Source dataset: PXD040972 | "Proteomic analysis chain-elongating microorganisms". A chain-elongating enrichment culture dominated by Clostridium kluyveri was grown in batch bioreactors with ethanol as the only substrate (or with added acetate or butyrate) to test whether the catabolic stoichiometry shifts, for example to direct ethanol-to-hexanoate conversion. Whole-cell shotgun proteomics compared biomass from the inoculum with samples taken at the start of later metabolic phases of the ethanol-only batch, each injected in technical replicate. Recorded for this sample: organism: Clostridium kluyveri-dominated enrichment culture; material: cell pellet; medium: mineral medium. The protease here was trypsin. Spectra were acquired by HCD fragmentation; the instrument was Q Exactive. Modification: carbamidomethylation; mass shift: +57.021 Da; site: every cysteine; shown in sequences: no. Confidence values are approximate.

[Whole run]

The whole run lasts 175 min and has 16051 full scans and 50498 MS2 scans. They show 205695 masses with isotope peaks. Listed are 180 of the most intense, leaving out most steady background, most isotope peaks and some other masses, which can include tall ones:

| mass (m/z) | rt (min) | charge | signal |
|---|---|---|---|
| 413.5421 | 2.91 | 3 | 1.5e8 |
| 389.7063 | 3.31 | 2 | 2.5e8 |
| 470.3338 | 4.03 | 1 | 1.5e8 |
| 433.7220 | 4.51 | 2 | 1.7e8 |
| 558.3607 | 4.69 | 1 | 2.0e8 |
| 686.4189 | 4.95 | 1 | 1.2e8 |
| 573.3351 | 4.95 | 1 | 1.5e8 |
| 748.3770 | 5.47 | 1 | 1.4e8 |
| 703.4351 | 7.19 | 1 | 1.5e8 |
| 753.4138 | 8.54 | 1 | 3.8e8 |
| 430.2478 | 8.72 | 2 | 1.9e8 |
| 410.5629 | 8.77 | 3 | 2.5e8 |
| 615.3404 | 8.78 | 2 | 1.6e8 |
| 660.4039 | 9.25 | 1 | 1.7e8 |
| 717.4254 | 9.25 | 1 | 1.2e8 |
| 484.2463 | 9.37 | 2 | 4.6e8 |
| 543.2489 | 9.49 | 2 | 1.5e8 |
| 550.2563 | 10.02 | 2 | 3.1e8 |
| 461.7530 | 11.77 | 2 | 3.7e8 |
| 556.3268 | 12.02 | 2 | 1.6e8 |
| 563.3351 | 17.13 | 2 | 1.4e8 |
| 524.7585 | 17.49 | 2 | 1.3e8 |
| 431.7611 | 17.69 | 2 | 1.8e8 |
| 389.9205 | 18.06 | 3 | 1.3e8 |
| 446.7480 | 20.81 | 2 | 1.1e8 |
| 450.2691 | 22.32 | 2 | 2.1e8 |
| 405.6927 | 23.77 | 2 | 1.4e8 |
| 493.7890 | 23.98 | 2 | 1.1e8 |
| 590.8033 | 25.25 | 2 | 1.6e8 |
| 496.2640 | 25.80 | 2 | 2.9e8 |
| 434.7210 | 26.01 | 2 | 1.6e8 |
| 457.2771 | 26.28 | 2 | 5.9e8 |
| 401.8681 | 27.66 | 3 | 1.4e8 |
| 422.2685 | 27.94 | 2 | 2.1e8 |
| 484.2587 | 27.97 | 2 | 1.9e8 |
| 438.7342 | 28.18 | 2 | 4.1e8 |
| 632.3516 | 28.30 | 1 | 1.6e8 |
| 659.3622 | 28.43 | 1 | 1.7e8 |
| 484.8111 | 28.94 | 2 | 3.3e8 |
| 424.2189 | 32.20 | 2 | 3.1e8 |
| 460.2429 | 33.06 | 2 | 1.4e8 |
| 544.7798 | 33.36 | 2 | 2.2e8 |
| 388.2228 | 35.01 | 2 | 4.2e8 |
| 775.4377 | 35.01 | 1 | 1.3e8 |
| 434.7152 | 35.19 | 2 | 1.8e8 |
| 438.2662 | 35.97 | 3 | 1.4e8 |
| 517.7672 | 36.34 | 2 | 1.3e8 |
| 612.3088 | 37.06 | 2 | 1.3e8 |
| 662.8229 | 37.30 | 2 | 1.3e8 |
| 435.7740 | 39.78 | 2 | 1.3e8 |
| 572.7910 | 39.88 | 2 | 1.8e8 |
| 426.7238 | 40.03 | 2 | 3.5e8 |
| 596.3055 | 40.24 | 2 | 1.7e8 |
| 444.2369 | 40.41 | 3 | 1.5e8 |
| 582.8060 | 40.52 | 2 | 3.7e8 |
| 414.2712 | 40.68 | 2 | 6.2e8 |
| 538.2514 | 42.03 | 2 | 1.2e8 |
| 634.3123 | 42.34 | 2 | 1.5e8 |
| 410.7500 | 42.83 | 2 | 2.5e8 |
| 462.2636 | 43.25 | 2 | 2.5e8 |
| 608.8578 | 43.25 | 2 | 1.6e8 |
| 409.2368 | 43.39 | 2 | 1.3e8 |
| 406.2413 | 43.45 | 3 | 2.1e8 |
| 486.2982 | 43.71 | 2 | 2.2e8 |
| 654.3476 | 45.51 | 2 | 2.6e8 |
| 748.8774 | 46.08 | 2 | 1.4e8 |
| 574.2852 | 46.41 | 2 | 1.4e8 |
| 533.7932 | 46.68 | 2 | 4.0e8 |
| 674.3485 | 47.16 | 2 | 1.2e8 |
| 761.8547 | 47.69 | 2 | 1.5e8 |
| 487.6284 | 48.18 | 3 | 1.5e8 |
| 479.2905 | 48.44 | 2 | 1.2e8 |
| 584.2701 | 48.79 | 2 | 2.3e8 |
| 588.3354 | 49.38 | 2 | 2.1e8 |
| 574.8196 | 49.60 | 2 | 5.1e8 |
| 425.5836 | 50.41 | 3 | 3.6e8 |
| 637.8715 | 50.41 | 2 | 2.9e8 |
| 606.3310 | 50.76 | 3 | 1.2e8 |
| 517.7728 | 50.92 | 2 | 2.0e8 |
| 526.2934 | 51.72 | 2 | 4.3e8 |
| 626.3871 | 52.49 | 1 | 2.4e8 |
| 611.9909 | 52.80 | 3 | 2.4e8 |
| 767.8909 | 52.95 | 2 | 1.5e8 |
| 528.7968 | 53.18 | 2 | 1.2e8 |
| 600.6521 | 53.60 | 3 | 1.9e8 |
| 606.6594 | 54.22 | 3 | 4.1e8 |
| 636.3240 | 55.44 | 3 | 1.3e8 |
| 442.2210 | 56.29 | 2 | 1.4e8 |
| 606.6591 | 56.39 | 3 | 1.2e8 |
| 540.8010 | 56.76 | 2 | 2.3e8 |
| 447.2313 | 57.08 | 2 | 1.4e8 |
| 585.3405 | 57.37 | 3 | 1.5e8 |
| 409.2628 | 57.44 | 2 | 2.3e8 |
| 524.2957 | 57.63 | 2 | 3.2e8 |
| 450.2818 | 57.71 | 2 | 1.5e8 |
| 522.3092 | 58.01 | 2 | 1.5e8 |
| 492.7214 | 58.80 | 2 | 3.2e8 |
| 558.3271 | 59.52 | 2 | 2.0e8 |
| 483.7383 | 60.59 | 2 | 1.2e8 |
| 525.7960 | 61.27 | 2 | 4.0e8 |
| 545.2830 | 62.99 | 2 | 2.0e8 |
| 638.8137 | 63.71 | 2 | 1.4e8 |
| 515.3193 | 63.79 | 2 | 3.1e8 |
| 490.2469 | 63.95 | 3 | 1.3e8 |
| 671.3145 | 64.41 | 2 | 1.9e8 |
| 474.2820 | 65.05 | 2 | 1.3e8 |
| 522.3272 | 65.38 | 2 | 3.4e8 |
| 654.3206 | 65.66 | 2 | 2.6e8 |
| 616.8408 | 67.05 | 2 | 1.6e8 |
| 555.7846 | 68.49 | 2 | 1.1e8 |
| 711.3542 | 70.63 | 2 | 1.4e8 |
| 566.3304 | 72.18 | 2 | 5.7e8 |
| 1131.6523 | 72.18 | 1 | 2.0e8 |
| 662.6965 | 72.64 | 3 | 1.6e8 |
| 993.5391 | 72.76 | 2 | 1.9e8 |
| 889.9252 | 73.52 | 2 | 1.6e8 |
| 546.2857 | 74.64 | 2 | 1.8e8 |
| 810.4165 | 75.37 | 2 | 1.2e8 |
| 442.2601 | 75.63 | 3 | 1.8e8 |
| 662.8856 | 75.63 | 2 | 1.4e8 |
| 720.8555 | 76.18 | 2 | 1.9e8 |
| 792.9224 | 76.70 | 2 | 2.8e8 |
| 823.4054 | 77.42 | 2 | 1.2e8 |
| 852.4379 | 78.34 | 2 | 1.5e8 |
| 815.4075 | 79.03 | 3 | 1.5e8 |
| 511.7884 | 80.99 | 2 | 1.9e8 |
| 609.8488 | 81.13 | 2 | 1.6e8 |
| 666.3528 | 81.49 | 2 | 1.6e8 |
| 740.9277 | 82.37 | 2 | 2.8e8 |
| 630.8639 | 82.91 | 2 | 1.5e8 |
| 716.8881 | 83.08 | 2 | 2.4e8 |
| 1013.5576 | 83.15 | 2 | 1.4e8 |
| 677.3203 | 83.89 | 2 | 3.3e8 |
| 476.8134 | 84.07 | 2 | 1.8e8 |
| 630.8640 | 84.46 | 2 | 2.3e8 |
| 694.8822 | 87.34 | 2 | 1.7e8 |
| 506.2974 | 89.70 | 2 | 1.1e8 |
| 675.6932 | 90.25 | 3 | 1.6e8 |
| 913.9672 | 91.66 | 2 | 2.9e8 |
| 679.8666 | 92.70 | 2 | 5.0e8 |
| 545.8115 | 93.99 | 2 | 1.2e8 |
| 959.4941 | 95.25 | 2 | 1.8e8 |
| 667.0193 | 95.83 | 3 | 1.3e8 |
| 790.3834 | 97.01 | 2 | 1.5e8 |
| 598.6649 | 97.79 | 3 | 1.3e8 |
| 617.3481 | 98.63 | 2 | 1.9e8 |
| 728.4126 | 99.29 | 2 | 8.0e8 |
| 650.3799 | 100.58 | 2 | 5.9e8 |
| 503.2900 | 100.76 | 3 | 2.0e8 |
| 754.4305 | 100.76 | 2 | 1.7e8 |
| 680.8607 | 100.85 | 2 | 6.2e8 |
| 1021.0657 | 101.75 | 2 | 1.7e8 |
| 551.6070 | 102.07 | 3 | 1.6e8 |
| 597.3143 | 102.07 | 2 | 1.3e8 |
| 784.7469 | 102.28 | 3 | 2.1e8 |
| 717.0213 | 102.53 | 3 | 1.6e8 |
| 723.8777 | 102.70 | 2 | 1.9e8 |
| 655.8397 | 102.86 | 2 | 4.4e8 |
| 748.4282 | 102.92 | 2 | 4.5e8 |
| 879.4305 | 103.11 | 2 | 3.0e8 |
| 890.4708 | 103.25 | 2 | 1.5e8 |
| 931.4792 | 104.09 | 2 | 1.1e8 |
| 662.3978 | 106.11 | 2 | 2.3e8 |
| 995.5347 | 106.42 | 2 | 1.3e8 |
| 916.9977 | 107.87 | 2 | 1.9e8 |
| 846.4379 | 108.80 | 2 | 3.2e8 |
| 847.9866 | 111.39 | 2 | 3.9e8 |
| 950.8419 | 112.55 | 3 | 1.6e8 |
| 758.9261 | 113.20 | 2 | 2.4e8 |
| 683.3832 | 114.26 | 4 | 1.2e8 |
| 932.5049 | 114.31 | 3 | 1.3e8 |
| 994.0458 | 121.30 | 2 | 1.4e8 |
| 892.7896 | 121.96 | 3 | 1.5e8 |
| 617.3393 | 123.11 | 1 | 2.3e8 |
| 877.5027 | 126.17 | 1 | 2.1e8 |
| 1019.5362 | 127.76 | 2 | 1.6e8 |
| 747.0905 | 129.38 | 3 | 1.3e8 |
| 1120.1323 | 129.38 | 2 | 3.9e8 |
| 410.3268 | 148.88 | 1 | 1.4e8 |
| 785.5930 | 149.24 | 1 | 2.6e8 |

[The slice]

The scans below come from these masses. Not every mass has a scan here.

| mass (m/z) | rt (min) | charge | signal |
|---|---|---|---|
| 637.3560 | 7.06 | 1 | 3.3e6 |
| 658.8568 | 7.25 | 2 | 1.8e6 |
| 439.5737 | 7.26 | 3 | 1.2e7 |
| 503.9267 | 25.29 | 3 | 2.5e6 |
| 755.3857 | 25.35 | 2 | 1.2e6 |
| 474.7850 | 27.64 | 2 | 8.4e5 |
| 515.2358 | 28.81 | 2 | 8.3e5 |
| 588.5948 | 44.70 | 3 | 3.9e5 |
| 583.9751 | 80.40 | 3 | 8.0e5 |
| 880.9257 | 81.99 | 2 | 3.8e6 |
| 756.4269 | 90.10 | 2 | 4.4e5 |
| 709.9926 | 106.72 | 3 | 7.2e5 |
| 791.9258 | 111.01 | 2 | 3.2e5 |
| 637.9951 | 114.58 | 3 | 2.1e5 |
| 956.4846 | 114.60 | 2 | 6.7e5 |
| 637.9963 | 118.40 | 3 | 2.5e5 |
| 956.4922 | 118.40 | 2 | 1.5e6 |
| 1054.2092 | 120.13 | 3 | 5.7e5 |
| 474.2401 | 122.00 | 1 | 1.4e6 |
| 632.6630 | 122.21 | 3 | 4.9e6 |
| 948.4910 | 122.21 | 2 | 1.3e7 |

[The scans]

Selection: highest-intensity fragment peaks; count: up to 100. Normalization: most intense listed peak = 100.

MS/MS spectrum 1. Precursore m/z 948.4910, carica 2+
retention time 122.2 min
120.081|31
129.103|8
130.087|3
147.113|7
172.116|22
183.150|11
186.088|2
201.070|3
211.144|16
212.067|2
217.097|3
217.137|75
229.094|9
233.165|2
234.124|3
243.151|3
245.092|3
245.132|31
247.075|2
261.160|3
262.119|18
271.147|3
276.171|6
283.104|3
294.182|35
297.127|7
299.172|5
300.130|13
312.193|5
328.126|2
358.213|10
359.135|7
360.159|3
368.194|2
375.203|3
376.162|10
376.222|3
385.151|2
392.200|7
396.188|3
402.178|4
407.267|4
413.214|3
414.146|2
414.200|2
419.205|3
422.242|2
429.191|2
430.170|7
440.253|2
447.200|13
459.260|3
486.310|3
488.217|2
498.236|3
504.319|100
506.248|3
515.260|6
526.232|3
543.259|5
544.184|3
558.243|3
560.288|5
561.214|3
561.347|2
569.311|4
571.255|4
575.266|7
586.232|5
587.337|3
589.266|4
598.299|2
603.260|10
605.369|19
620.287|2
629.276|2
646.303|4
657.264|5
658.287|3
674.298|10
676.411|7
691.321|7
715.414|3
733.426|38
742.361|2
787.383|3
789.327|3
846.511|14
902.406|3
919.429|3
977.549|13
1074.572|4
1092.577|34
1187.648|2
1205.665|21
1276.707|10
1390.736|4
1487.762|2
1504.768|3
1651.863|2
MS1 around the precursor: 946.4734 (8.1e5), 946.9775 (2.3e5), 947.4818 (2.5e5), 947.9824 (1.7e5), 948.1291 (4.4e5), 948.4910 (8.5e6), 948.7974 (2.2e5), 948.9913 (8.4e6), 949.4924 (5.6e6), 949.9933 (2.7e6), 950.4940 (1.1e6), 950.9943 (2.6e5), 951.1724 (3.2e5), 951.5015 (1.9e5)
Best match: MIFNNAIDMIGATPLFK [99%]
Fragment annotation: {"120.081": "imm. F", "129.103": "y1-H2O", "130.087": "y1-NH3", "147.113": "y1", "183.150": "internal PL-CO", "186.088": "internal NA", "211.144": "internal PL", "217.137": "a2", "229.094": "internal NN", "233.165": "internal IF-CO", "234.124": "internal FN-CO", "245.132": "b2", "247.075": "internal DM", "261.160": "internal IF", "262.119": "internal FN", "276.171": "y2-H2O", "294.182": "y2", "299.172": "internal NAI", "300.130": "internal NNA", "312.193": "internal TPL", "358.213": "internal PLF", "360.159": "internal IDM", "375.203": "internal IFN", "376.162": "internal FNN", "392.200": "b3", "407.267": "y3", "413.214": "internal NNAI", "414.200": "internal NAID", "447.200": "internal FNNA", "459.260": "internal TPLF", "486.310": "y4-H2O", "504.319": "y4", "506.248": "b4", "603.260": "b5-NH3", "605.369": "y5", "620.287": "b5", "674.298": "b6-NH3", "676.411": "y6", "691.321": "b6", "715.414": "y7-H2O", "733.426": "y7", "787.383": "b7-NH3", "846.511": "y8", "902.406": "b8-NH3", "919.429": "b8", "977.549": "y9", "1074.572": "y10-H2O", "1092.577": "y10", "1187.648": "y11-H2O", "1205.665": "y11", "1276.707": "y12", "1390.736": "y13", "1487.762": "y14-NH3", "1504.768": "y14", "1651.863": "y15"}

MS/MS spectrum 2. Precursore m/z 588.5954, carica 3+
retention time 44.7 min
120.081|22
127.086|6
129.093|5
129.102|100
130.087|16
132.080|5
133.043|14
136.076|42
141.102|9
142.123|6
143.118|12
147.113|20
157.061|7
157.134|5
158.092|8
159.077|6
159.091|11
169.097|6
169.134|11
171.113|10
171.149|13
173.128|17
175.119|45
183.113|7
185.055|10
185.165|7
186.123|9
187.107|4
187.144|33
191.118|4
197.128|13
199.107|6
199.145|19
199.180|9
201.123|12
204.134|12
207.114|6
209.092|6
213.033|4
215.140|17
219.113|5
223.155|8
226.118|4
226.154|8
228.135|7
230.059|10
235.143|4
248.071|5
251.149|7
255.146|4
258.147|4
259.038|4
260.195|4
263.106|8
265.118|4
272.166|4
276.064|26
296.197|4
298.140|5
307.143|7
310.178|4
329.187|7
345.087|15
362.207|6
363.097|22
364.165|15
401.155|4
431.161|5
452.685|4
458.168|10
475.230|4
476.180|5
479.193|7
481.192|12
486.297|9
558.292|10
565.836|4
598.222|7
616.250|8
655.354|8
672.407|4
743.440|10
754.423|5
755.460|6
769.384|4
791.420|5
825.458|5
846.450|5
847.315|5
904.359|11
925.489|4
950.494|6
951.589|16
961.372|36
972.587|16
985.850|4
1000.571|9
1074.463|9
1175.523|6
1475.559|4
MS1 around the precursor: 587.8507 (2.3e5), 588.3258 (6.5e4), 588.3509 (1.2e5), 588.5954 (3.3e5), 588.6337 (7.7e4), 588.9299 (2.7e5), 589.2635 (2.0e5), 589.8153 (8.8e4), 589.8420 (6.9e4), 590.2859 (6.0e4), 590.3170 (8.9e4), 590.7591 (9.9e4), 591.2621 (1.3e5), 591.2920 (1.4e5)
Best match: CDSLITLGGGSSHDCGK [99%]
Fragment annotation: {"129.102": "y1-H2O", "130.087": "y1-NH3", "133.043": "a1", "147.113": "y1", "186.123": "y2-H2O", "187.107": "y2-NH3", "204.134": "y2", "228.135": "internal LGG", "248.071": "a2", "276.064": "b2", "345.087": "b3-H2O", "363.097": "b3", "364.165": "y3", "452.685": "y9++", "458.168": "b4-H2O", "476.180": "b4", "479.193": "y4", "481.192": "y10++", "616.250": "y5", "904.359": "y9", "961.372": "y10", "1074.463": "y11", "1175.523": "y12"}

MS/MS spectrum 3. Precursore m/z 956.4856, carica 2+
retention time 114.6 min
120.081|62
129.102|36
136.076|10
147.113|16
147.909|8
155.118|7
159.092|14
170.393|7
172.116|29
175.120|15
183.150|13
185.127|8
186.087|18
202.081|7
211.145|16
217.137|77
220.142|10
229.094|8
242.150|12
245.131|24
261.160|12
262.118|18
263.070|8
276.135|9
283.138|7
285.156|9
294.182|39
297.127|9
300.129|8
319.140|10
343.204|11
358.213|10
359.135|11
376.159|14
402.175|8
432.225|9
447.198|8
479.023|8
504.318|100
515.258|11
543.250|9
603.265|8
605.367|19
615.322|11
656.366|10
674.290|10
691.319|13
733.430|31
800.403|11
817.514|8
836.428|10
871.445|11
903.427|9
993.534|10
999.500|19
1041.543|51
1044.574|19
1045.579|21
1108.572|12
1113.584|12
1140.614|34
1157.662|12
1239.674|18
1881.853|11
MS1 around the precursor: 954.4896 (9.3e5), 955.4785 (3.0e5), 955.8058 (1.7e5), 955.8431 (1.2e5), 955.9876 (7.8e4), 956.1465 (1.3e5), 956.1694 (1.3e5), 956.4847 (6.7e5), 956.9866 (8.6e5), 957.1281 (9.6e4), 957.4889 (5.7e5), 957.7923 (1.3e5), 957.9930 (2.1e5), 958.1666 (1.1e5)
Compared with scan 1, the neutral mass is about 15.99 Da heavier. Shared peaks include scan 1's b2, b6, y1, y2, y4, y5 and y7. Moved by the same mass: scan 1's y9 to 993.534, y10 to 1108.572.
Best match: MIFNNAIDM(+15.99)IGATPLFK [99%]
Fragment annotation: {"120.081": "imm. F", "129.102": "y1-H2O", "147.113": "y1", "217.137": "a2", "242.150": "internal IGA", "245.131": "b2", "294.182": "y2", "300.129": "internal NNA", "358.213": "internal PLF", "376.159": "internal FNN", "447.198": "internal FNNA", "504.318": "y4", "603.265": "b5-NH3", "605.367": "y5", "674.290": "b6-NH3", "691.319": "b6", "733.430": "y7", "993.534": "y9", "1044.574": "y10-CH4SO", "1045.579": "y10-CH4SO isotope", "1108.572": "y10", "1157.662": "y11-CH4SO"}

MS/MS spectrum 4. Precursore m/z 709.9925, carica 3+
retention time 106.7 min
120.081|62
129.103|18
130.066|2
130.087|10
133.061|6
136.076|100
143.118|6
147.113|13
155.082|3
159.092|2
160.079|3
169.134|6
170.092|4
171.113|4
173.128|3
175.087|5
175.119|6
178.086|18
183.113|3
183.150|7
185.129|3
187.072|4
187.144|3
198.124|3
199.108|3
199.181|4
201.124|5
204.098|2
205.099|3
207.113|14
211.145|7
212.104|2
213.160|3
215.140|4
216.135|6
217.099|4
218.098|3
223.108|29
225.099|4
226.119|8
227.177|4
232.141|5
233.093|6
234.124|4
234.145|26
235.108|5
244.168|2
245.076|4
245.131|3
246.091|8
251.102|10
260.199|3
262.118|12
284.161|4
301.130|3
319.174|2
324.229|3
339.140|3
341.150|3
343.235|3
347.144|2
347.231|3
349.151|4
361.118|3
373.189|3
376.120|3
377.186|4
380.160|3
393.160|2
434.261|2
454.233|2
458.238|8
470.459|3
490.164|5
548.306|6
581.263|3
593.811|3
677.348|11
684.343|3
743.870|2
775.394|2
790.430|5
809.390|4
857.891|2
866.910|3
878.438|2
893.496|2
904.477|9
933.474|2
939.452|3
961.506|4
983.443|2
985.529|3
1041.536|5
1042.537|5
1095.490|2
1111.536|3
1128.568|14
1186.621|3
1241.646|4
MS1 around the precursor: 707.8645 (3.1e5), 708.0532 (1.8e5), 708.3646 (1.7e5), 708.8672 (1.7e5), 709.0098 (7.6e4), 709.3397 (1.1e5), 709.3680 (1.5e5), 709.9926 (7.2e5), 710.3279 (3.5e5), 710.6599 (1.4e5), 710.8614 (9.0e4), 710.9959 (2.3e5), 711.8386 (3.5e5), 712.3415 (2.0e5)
Best match: YSFNMDEISHNIENSISK [99%]
Fragment annotation: {"120.081": "imm. F", "129.103": "y1-H2O", "130.087": "y1-NH3", "136.076": "imm. Y", "147.113": "y1", "173.128": "internal IS-CO", "183.113": "internal IS-H2O", "201.124": "internal IS", "207.113": "internal SF-CO", "216.135": "y2-H2O", "217.099": "internal SF-H2O", "218.098": "internal NM-CO", "223.108": "a2", "225.099": "internal SH", "233.093": "b2-H2O", "234.124": "internal FN-CO", "234.145": "y2", "235.108": "internal SF", "245.076": "internal DE", "246.091": "internal NM", "251.102": "b2", "262.118": "internal FN", "339.140": "internal SHN", "347.231": "y3", "349.151": "internal SFN", "361.118": "internal NMD", "376.120": "internal MDE", "380.160": "b3-H2O", "393.160": "internal FNM", "434.261": "y4", "490.164": "internal NMDE", "548.306": "y5", "677.348": "y6", "790.430": "y7", "904.477": "y8", "939.452": "y16++", "1041.536": "y9", "1042.537": "y9 isotope", "1111.536": "y10-NH3", "1128.568": "y10", "1241.646": "y11"}

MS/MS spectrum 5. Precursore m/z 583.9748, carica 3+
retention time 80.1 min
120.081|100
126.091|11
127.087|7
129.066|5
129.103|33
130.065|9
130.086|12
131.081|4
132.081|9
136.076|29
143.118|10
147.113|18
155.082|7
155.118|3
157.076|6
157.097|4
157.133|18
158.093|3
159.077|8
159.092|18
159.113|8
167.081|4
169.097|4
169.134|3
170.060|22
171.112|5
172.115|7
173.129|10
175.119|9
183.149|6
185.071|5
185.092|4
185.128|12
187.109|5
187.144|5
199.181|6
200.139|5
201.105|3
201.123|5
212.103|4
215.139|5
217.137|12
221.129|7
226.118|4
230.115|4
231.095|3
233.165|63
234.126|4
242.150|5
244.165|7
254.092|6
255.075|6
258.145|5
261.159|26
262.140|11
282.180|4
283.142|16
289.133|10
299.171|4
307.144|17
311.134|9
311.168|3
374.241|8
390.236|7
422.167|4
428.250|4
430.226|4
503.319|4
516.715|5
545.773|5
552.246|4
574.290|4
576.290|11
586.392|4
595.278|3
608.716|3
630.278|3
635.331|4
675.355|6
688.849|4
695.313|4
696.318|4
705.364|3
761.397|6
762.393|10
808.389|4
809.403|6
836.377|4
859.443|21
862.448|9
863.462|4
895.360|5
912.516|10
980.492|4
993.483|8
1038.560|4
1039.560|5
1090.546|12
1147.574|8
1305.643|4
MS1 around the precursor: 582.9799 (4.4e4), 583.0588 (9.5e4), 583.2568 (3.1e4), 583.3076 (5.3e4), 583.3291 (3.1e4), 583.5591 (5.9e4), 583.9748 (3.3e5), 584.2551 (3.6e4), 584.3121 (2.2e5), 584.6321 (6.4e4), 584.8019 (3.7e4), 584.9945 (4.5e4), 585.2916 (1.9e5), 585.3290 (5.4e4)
Best match: FIIAGTGPMTEELKDK [99%]
Fragment annotation: {"120.081": "imm. F", "129.103": "y1-H2O", "130.086": "y1-NH3", "147.113": "y1", "187.109": "y3-NH3++", "212.103": "internal AGT-H2O", "230.115": "internal AGT", "233.165": "a2", "242.150": "internal IAG", "261.159": "b2", "262.140": "y2", "374.241": "b3", "390.236": "y3", "503.319": "y4", "545.773": "y9++", "574.290": "y10++", "688.849": "y13++", "761.397": "y6", "862.448": "y7", "993.483": "y8", "1090.546": "y9", "1147.574": "y10", "1305.643": "y12"}

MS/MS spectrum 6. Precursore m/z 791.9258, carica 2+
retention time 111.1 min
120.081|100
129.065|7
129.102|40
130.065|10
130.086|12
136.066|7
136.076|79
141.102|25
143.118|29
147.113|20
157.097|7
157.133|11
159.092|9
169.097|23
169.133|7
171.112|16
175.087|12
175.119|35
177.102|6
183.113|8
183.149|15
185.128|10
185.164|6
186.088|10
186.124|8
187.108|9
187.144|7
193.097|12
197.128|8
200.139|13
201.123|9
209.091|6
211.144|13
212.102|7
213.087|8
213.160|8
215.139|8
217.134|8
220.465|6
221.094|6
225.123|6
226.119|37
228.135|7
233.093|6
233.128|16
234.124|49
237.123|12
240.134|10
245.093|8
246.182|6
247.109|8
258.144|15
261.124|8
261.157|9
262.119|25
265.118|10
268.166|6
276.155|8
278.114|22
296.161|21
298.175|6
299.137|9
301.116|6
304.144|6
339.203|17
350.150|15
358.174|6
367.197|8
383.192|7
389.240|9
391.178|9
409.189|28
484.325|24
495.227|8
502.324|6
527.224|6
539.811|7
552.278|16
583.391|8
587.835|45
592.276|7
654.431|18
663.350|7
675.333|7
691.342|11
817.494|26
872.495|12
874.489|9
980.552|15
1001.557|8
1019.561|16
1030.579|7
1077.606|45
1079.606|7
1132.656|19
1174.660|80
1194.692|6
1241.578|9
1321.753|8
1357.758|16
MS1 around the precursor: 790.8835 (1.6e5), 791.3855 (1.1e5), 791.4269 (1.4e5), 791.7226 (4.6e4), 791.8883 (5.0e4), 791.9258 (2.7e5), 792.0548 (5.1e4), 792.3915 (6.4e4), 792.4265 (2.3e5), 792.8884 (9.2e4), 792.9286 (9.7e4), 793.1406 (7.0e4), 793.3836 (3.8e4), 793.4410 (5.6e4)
Best match: NFFPPYYAVPLVR [99%]
Fragment annotation: {"120.081": "imm. F", "136.076": "imm. Y", "143.118": "internal AV-CO", "169.133": "internal VP-CO", "171.112": "internal AV", "175.119": "y1", "183.149": "internal PL-CO", "185.164": "internal LV-CO", "197.128": "internal VP", "211.144": "internal PL", "213.160": "internal LV", "233.128": "internal PY-CO", "234.124": "a2", "245.093": "b2-NH3", "261.124": "internal PY", "262.119": "b2", "268.166": "internal AVP", "358.174": "internal PPY", "391.178": "b3-H2O", "409.189": "b3", "484.325": "y4", "495.227": "internal PYYA", "583.391": "y5", "587.835": "y10++", "592.276": "internal PPYYA", "654.431": "y6", "691.342": "internal PPYYAV", "817.494": "y7", "980.552": "y8", "1077.606": "y9", "1174.660": "y10"}

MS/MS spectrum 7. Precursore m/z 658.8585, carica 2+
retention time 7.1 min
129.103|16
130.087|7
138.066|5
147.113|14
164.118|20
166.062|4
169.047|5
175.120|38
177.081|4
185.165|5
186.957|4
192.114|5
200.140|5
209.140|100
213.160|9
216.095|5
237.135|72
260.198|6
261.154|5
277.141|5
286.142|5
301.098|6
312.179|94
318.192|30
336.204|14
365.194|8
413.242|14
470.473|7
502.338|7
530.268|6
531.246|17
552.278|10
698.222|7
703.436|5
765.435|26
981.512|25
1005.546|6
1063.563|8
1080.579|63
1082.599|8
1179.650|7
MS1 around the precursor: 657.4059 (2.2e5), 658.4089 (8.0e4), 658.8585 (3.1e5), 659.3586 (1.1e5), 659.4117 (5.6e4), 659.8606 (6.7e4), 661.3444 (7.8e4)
Best match: HVVSEPIKDHR [99%]
Fragment annotation: {"175.120": "y1", "209.140": "a2", "237.135": "b2", "312.179": "y2", "318.192": "b3-H2O", "336.204": "b3", "552.278": "b5", "765.435": "y6", "981.512": "y8", "1005.546": "b9", "1063.563": "y9-NH3", "1080.579": "y9", "1179.650": "y10"}

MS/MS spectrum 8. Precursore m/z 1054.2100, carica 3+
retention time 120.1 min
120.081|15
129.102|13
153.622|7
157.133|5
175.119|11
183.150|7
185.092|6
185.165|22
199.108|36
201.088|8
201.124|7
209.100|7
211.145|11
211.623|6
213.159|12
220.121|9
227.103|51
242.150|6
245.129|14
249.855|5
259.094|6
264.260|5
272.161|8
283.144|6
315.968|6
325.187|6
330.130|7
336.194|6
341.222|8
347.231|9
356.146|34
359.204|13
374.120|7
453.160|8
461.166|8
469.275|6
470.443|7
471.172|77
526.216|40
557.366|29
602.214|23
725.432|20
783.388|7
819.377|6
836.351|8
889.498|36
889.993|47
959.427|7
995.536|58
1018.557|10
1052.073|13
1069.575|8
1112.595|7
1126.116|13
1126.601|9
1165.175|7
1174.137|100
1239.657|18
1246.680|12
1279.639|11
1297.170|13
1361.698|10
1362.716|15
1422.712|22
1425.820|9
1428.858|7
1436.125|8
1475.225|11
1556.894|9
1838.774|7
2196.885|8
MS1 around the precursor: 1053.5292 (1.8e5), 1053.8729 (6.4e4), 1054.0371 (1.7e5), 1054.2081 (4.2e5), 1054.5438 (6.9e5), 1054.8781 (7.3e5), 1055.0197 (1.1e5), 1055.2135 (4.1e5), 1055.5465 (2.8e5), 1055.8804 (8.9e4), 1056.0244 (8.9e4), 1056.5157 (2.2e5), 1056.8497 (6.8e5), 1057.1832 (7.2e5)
Best match: VLPEEDMPFLPDGRPLEICLNPLGVPSR [90%]
Fragment annotation: {"120.081": "imm. F", "175.119": "y1", "185.165": "a2", "213.159": "b2", "245.129": "y2-NH3", "325.187": "internal LNP", "356.146": "internal PEE", "359.204": "y3", "374.120": "internal EED", "471.172": "internal PEED", "602.214": "internal PEEDM", "725.432": "y7", "889.498": "y16++", "889.993": "y16++ isotope", "995.536": "y18++", "1052.073": "y19++", "1112.595": "y10", "1174.137": "y21++", "1239.657": "y22++", "1297.170": "y23++", "1361.698": "y24++"}

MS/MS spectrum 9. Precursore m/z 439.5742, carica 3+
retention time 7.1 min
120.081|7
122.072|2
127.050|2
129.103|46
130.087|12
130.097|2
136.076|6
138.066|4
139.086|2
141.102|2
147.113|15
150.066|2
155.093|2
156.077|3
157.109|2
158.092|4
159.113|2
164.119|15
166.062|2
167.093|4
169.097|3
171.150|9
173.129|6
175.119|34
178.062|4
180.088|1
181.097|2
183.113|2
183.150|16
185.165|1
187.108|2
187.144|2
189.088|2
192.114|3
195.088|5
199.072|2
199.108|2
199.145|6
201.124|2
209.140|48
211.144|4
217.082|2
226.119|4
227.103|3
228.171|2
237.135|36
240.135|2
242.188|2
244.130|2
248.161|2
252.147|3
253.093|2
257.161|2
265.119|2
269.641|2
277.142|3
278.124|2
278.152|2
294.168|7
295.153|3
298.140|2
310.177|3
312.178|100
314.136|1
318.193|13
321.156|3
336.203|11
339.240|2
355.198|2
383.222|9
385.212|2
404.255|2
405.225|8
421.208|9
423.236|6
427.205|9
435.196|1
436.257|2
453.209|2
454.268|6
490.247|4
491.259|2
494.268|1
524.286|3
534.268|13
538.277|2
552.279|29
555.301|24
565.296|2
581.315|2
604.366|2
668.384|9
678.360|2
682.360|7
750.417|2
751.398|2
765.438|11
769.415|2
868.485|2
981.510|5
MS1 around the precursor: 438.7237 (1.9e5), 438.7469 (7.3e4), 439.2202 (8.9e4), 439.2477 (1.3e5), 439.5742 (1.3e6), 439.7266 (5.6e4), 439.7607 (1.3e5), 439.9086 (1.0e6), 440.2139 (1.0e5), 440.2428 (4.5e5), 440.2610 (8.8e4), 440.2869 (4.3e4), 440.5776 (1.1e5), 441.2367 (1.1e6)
Same neutral mass as scan 7, at another charge and at about the same time. Recurring here: scan 7's b2, b3, b5, y1, y2, y6 and y8.
Best match: HVVSEPIKDHR [99%]
Fragment annotation: {"157.109": "y1-H2O", "158.092": "y1-NH3", "159.113": "internal VS-CO", "169.097": "internal VS-H2O", "171.150": "internal VV-CO", "175.119": "y1", "183.150": "internal PI-CO", "187.108": "internal VS", "189.088": "internal SE-CO", "199.072": "internal SE-H2O", "199.108": "internal EP-CO", "199.145": "internal VV", "209.140": "a2", "211.144": "internal PI", "217.082": "internal SE", "227.103": "internal EP", "237.135": "b2", "242.188": "internal IK", "244.130": "internal KD", "253.093": "internal DH", "269.641": "y4-NH3++", "278.152": "y4++", "294.168": "y2-H2O", "295.153": "y2-NH3", "312.178": "y2", "314.136": "internal SEP", "318.193": "b3-H2O", "336.203": "b3", "339.240": "internal PIK", "383.222": "y6++", "405.225": "b4-H2O", "423.236": "b4", "427.205": "y3", "454.268": "internal PIKD", "491.259": "y8++", "494.268": "b9-H2O++", "524.286": "a5", "534.268": "b5-H2O", "538.277": "y4-NH3", "552.279": "b5", "555.301": "y4", "668.384": "y5", "765.438": "y6", "981.510": "y8"}

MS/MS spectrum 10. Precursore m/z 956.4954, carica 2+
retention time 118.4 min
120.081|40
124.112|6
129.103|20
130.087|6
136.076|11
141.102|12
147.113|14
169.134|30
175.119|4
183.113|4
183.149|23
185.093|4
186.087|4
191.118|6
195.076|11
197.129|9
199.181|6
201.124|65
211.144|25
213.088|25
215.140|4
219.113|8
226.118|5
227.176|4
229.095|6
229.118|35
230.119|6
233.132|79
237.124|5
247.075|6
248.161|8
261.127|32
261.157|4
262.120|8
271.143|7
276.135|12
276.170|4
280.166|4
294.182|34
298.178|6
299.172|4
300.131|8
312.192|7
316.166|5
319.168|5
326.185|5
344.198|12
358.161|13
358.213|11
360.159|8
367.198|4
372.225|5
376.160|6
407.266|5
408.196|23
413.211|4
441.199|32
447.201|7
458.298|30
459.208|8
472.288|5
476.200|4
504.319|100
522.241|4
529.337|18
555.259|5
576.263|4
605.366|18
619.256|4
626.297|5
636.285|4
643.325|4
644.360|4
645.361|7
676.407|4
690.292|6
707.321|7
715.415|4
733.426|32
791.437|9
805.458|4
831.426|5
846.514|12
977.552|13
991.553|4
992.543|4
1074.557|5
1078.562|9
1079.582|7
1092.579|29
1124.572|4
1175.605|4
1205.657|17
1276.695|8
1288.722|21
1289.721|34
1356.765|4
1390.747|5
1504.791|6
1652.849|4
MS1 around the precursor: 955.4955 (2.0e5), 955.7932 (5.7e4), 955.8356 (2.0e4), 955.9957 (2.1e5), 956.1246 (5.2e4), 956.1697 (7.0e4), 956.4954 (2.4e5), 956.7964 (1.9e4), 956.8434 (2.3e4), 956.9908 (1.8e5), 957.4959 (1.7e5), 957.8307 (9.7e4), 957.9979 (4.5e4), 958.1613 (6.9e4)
Same precursor as scan 3, but 4 min later. A modification may sit on another residue here, which would move the fragments between the two sites. The peaks in common include scan 3's y1, y2, y4, y5 and y7.
Best match: M(+15.99)IFNNAIDMIGATPLFK [90%]
Fragment annotation: {"120.081": "imm. F", "129.103": "y1-H2O", "130.087": "y1-NH3", "147.113": "y1", "183.149": "internal PL-CO", "186.087": "internal NA", "197.129": "b2-CH4SO", "201.124": "internal ID-CO", "211.144": "internal PL", "229.095": "internal NN", "229.118": "internal ID", "233.132": "a2", "247.075": "internal DM", "261.127": "b2", "262.120": "internal FN", "276.170": "y2-H2O", "294.182": "y2", "299.172": "internal NAI", "300.131": "internal NNA", "312.192": "internal TPL", "344.198": "b3-CH4SO", "358.213": "internal PLF", "360.159": "internal IDM", "376.160": "internal FNN", "407.266": "y3", "408.196": "b3", "447.201": "internal FNNA", "504.319": "y4", "522.241": "b4", "605.366": "y5", "619.256": "b5-NH3", "636.285": "b5", "643.325": "b6-CH4SO", "676.407": "y6", "690.292": "b6-NH3", "707.321": "b6", "715.415": "y7-H2O", "733.426": "y7", "846.514": "y8", "977.552": "y9", "1074.557": "y10-H2O", "1092.579": "y10", "1205.657": "y11", "1276.695": "y12", "1390.747": "y13", "1504.791": "y14"}

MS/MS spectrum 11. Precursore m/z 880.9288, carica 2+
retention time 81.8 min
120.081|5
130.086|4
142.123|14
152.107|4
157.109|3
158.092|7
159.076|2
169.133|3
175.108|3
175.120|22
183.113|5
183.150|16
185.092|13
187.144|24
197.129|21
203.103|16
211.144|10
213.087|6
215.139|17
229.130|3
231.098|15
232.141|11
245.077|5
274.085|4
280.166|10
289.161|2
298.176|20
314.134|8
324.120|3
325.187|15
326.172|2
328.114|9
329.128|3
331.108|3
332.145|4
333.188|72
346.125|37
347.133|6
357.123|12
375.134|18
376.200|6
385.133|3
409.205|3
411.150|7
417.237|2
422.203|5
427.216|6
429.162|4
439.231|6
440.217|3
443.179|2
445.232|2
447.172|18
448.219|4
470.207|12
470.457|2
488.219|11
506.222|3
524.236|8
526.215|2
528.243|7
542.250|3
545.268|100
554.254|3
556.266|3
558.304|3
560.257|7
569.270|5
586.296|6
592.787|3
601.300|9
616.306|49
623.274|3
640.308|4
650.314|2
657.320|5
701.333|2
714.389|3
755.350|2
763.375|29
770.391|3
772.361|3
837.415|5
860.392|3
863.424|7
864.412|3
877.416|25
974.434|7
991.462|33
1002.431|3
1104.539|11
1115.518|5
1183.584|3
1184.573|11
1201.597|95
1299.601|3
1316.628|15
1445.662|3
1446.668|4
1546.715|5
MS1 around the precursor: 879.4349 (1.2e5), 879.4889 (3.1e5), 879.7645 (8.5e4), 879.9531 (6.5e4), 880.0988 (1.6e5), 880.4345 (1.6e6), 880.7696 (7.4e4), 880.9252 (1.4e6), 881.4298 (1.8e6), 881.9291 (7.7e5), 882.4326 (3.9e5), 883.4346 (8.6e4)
Best match: ITTEDPLNNFAPDTGR [99%]
Fragment annotation: {"120.081": "imm. F", "157.109": "y1-H2O", "158.092": "y1-NH3", "159.076": "internal TG", "175.108": "internal TT-CO", "175.120": "y1", "183.150": "internal PL-CO", "185.092": "internal DP-CO", "187.144": "a2", "197.129": "b2-H2O", "203.103": "internal TT", "211.144": "internal PL", "213.087": "internal DP", "215.139": "b2", "231.098": "internal TE", "232.141": "y2", "245.077": "internal ED", "298.176": "b3-H2O", "314.134": "internal PDT", "325.187": "internal PLN", "326.172": "internal DPL", "328.114": "internal TED-H2O", "332.145": "internal TTE", "333.188": "y3", "346.125": "internal TED", "417.237": "a4", "427.216": "b4-H2O", "439.231": "internal PLNN", "440.217": "internal DPLN", "443.179": "internal TEDP", "445.232": "b4", "447.172": "internal TTED", "448.219": "y4", "528.243": "y5-NH3", "542.250": "b5-H2O", "545.268": "y5", "560.257": "b5", "586.296": "internal PLNNF", "592.787": "y11-NH3++", "601.300": "y11++", "616.306": "y6", "763.375": "y7", "770.391": "b7", "860.392": "y8-NH3", "877.416": "y8", "974.434": "y9-NH3", "991.462": "y9", "1104.539": "y10", "1183.584": "y11-H2O", "1184.573": "y11-NH3", "1201.597": "y11", "1299.601": "y12-NH3", "1316.628": "y12", "1445.662": "y13", "1446.668": "y13 isotope", "1546.715": "y14"}

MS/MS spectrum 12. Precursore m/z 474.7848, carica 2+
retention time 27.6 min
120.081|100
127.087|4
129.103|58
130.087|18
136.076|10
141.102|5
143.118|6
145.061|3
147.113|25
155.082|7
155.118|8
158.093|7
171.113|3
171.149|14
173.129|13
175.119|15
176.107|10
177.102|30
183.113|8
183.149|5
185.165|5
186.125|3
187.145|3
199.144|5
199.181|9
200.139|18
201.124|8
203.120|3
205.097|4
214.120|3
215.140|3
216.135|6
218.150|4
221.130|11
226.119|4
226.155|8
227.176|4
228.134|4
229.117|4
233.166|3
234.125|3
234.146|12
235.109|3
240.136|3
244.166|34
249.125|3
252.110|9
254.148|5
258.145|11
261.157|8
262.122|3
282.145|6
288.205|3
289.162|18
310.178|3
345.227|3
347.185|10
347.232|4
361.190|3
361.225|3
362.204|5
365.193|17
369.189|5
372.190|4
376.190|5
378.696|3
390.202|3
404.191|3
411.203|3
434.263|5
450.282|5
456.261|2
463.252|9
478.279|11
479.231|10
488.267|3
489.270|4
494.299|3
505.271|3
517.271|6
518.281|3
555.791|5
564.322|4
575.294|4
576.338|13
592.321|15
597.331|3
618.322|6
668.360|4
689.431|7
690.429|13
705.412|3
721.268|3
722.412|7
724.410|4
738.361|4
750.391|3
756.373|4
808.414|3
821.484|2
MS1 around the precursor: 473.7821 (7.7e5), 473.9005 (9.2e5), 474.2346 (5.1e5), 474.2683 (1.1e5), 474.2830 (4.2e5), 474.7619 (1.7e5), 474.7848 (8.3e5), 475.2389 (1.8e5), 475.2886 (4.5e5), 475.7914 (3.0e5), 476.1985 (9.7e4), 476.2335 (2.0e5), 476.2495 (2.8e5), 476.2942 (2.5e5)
Best match: NIHNLIPK [98%]
Fragment annotation: {"129.103": "y1-H2O", "130.087": "y1-NH3", "147.113": "y1", "200.139": "a2", "226.155": "y2-H2O", "228.134": "b2", "244.166": "y2", "347.185": "b3-H2O", "361.225": "y6++", "365.193": "b3", "564.322": "a5", "575.294": "b5-NH3", "592.321": "b5", "705.412": "b6"}

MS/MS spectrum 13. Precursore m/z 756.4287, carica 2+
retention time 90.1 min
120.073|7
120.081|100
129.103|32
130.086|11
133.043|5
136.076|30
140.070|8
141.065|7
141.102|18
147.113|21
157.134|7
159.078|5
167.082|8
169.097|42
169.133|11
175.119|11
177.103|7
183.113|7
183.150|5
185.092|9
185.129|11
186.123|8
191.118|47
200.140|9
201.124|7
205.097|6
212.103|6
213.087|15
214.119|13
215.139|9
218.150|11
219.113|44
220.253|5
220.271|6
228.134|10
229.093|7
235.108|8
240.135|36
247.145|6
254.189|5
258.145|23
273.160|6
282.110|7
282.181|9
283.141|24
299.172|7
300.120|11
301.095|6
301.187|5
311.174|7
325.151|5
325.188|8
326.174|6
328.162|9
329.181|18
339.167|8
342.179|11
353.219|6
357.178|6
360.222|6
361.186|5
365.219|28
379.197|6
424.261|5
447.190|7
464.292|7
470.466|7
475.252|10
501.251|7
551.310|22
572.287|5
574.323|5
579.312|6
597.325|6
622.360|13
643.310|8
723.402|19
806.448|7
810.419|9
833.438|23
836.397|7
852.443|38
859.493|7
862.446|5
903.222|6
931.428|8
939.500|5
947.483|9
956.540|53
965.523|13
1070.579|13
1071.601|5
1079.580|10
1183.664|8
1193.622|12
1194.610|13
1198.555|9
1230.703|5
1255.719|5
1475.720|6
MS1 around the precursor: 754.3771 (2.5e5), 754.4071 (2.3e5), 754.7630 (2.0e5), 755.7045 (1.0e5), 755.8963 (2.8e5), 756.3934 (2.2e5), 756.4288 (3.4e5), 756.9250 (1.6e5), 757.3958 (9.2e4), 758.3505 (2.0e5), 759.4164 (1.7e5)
Best match: ASVALNPATLVDNVK [99%]
Fragment annotation: {"129.103": "y1-H2O", "130.086": "y1-NH3", "141.065": "b2-H2O", "147.113": "y1", "159.078": "b2", "240.135": "b3-H2O", "258.145": "b3", "301.187": "a4", "311.174": "b4-H2O", "329.181": "b4", "360.222": "y3", "424.261": "b5-H2O", "475.252": "y4", "574.323": "y5", "859.493": "y8", "939.500": "y9-NH3", "956.540": "y9", "1070.579": "y10", "1183.664": "y11"}

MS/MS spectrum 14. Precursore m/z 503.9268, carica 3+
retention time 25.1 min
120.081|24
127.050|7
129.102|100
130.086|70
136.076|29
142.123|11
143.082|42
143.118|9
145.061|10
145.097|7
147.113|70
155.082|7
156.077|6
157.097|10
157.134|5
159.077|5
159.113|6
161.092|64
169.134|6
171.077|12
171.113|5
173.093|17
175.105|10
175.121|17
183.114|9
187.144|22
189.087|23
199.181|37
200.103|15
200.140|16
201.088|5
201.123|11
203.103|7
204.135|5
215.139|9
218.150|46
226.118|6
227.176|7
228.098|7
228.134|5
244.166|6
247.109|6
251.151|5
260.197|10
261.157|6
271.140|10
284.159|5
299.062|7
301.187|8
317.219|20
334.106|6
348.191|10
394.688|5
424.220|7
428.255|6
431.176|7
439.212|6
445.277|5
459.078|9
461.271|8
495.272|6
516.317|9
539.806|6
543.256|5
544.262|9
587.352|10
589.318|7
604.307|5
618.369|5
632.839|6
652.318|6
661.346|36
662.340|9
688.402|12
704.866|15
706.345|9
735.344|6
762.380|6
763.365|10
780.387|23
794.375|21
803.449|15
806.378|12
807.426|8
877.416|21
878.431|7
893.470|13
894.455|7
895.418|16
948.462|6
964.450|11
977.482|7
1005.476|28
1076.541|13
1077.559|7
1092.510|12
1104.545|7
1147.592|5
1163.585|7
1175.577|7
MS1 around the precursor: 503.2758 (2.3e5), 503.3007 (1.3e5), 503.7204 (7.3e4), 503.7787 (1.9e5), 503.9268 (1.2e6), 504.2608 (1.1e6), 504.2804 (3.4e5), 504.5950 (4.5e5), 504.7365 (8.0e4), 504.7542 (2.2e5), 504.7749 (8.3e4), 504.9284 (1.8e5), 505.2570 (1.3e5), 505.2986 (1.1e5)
Best match: TSGADRYATAAQVAK [99%]
Fragment annotation: {"129.102": "y1-H2O", "130.086": "y1-NH3", "136.076": "imm. Y", "147.113": "y1", "159.113": "y3++", "161.092": "a2", "171.077": "b2-H2O", "189.087": "b2", "200.140": "y2-H2O", "201.123": "y2-NH3", "218.150": "y2", "228.098": "b3-H2O", "271.140": "internal AAQ", "317.219": "y3", "428.255": "y4-NH3", "445.277": "y4", "516.317": "y5", "539.806": "y10++", "587.352": "y6", "632.839": "y12++", "661.346": "y13++", "688.402": "y7", "704.866": "y14++"}

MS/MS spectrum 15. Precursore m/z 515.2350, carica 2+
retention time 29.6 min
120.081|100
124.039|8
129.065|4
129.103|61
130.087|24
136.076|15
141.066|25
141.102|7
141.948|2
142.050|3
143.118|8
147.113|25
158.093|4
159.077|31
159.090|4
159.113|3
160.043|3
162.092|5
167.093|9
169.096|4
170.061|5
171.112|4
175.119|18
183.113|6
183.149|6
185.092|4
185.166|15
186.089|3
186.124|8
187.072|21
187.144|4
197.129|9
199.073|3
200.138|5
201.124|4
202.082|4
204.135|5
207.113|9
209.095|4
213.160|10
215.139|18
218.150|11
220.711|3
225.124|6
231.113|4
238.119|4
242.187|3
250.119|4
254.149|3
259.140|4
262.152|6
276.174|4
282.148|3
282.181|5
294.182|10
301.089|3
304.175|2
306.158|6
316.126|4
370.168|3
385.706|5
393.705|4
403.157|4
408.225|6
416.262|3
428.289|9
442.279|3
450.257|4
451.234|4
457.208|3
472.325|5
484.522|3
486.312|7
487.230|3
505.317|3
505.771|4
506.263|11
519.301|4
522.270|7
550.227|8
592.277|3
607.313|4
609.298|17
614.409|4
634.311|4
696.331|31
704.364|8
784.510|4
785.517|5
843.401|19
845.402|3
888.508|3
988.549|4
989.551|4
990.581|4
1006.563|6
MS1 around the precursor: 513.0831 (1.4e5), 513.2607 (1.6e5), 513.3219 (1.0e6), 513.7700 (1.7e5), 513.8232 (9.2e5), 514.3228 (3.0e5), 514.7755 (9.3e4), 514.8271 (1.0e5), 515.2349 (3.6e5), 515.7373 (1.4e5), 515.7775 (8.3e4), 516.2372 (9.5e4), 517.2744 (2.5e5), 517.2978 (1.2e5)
Best match: GEFSSNNFK [99%]
Fragment annotation: {"120.081": "imm. F", "129.103": "y1-H2O", "130.087": "y1-NH3", "147.113": "y1", "159.077": "a2", "187.072": "b2", "276.174": "y2-H2O", "294.182": "y2", "316.126": "b3-H2O", "403.157": "b4-H2O", "408.225": "y3", "522.270": "y4", "592.277": "y5-NH3", "609.298": "y5", "696.331": "y6", "843.401": "y7"}

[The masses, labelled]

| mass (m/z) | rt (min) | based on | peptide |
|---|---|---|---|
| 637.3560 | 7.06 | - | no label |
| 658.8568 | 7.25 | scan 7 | HVVSEPIKDHR |
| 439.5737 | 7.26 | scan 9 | HVVSEPIKDHR |
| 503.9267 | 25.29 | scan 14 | TSGADRYATAAQVAK |
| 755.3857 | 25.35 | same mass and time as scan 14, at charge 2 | TSGADRYATAAQVAK |
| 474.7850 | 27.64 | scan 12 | NIHNLIPK |
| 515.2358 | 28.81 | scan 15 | GEFSSNNFK |
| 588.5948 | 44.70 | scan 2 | CDSLITLGGGSSHDCGK |
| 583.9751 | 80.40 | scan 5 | FIIAGTGPMTEELKDK |
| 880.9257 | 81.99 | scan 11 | ITTEDPLNNFAPDTGR |
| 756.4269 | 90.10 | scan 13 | ASVALNPATLVDNVK |
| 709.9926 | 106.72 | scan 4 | YSFNMDEISHNIENSISK |
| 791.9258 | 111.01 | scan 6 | NFFPPYYAVPLVR |
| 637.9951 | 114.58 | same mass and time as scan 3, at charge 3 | MIFNNAIDM(+15.99)IGATPLFK |
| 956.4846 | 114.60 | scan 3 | MIFNNAIDM(+15.99)IGATPLFK |
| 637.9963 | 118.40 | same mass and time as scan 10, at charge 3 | M(+15.99)IFNNAIDMIGATPLFK |
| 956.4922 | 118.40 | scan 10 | M(+15.99)IFNNAIDMIGATPLFK |
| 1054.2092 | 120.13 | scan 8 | VLPEEDMPFLPDGRPLEICLNPLGVPSR |
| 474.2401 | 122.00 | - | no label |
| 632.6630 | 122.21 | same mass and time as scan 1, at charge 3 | MIFNNAIDMIGATPLFK |
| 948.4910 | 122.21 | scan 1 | MIFNNAIDMIGATPLFK |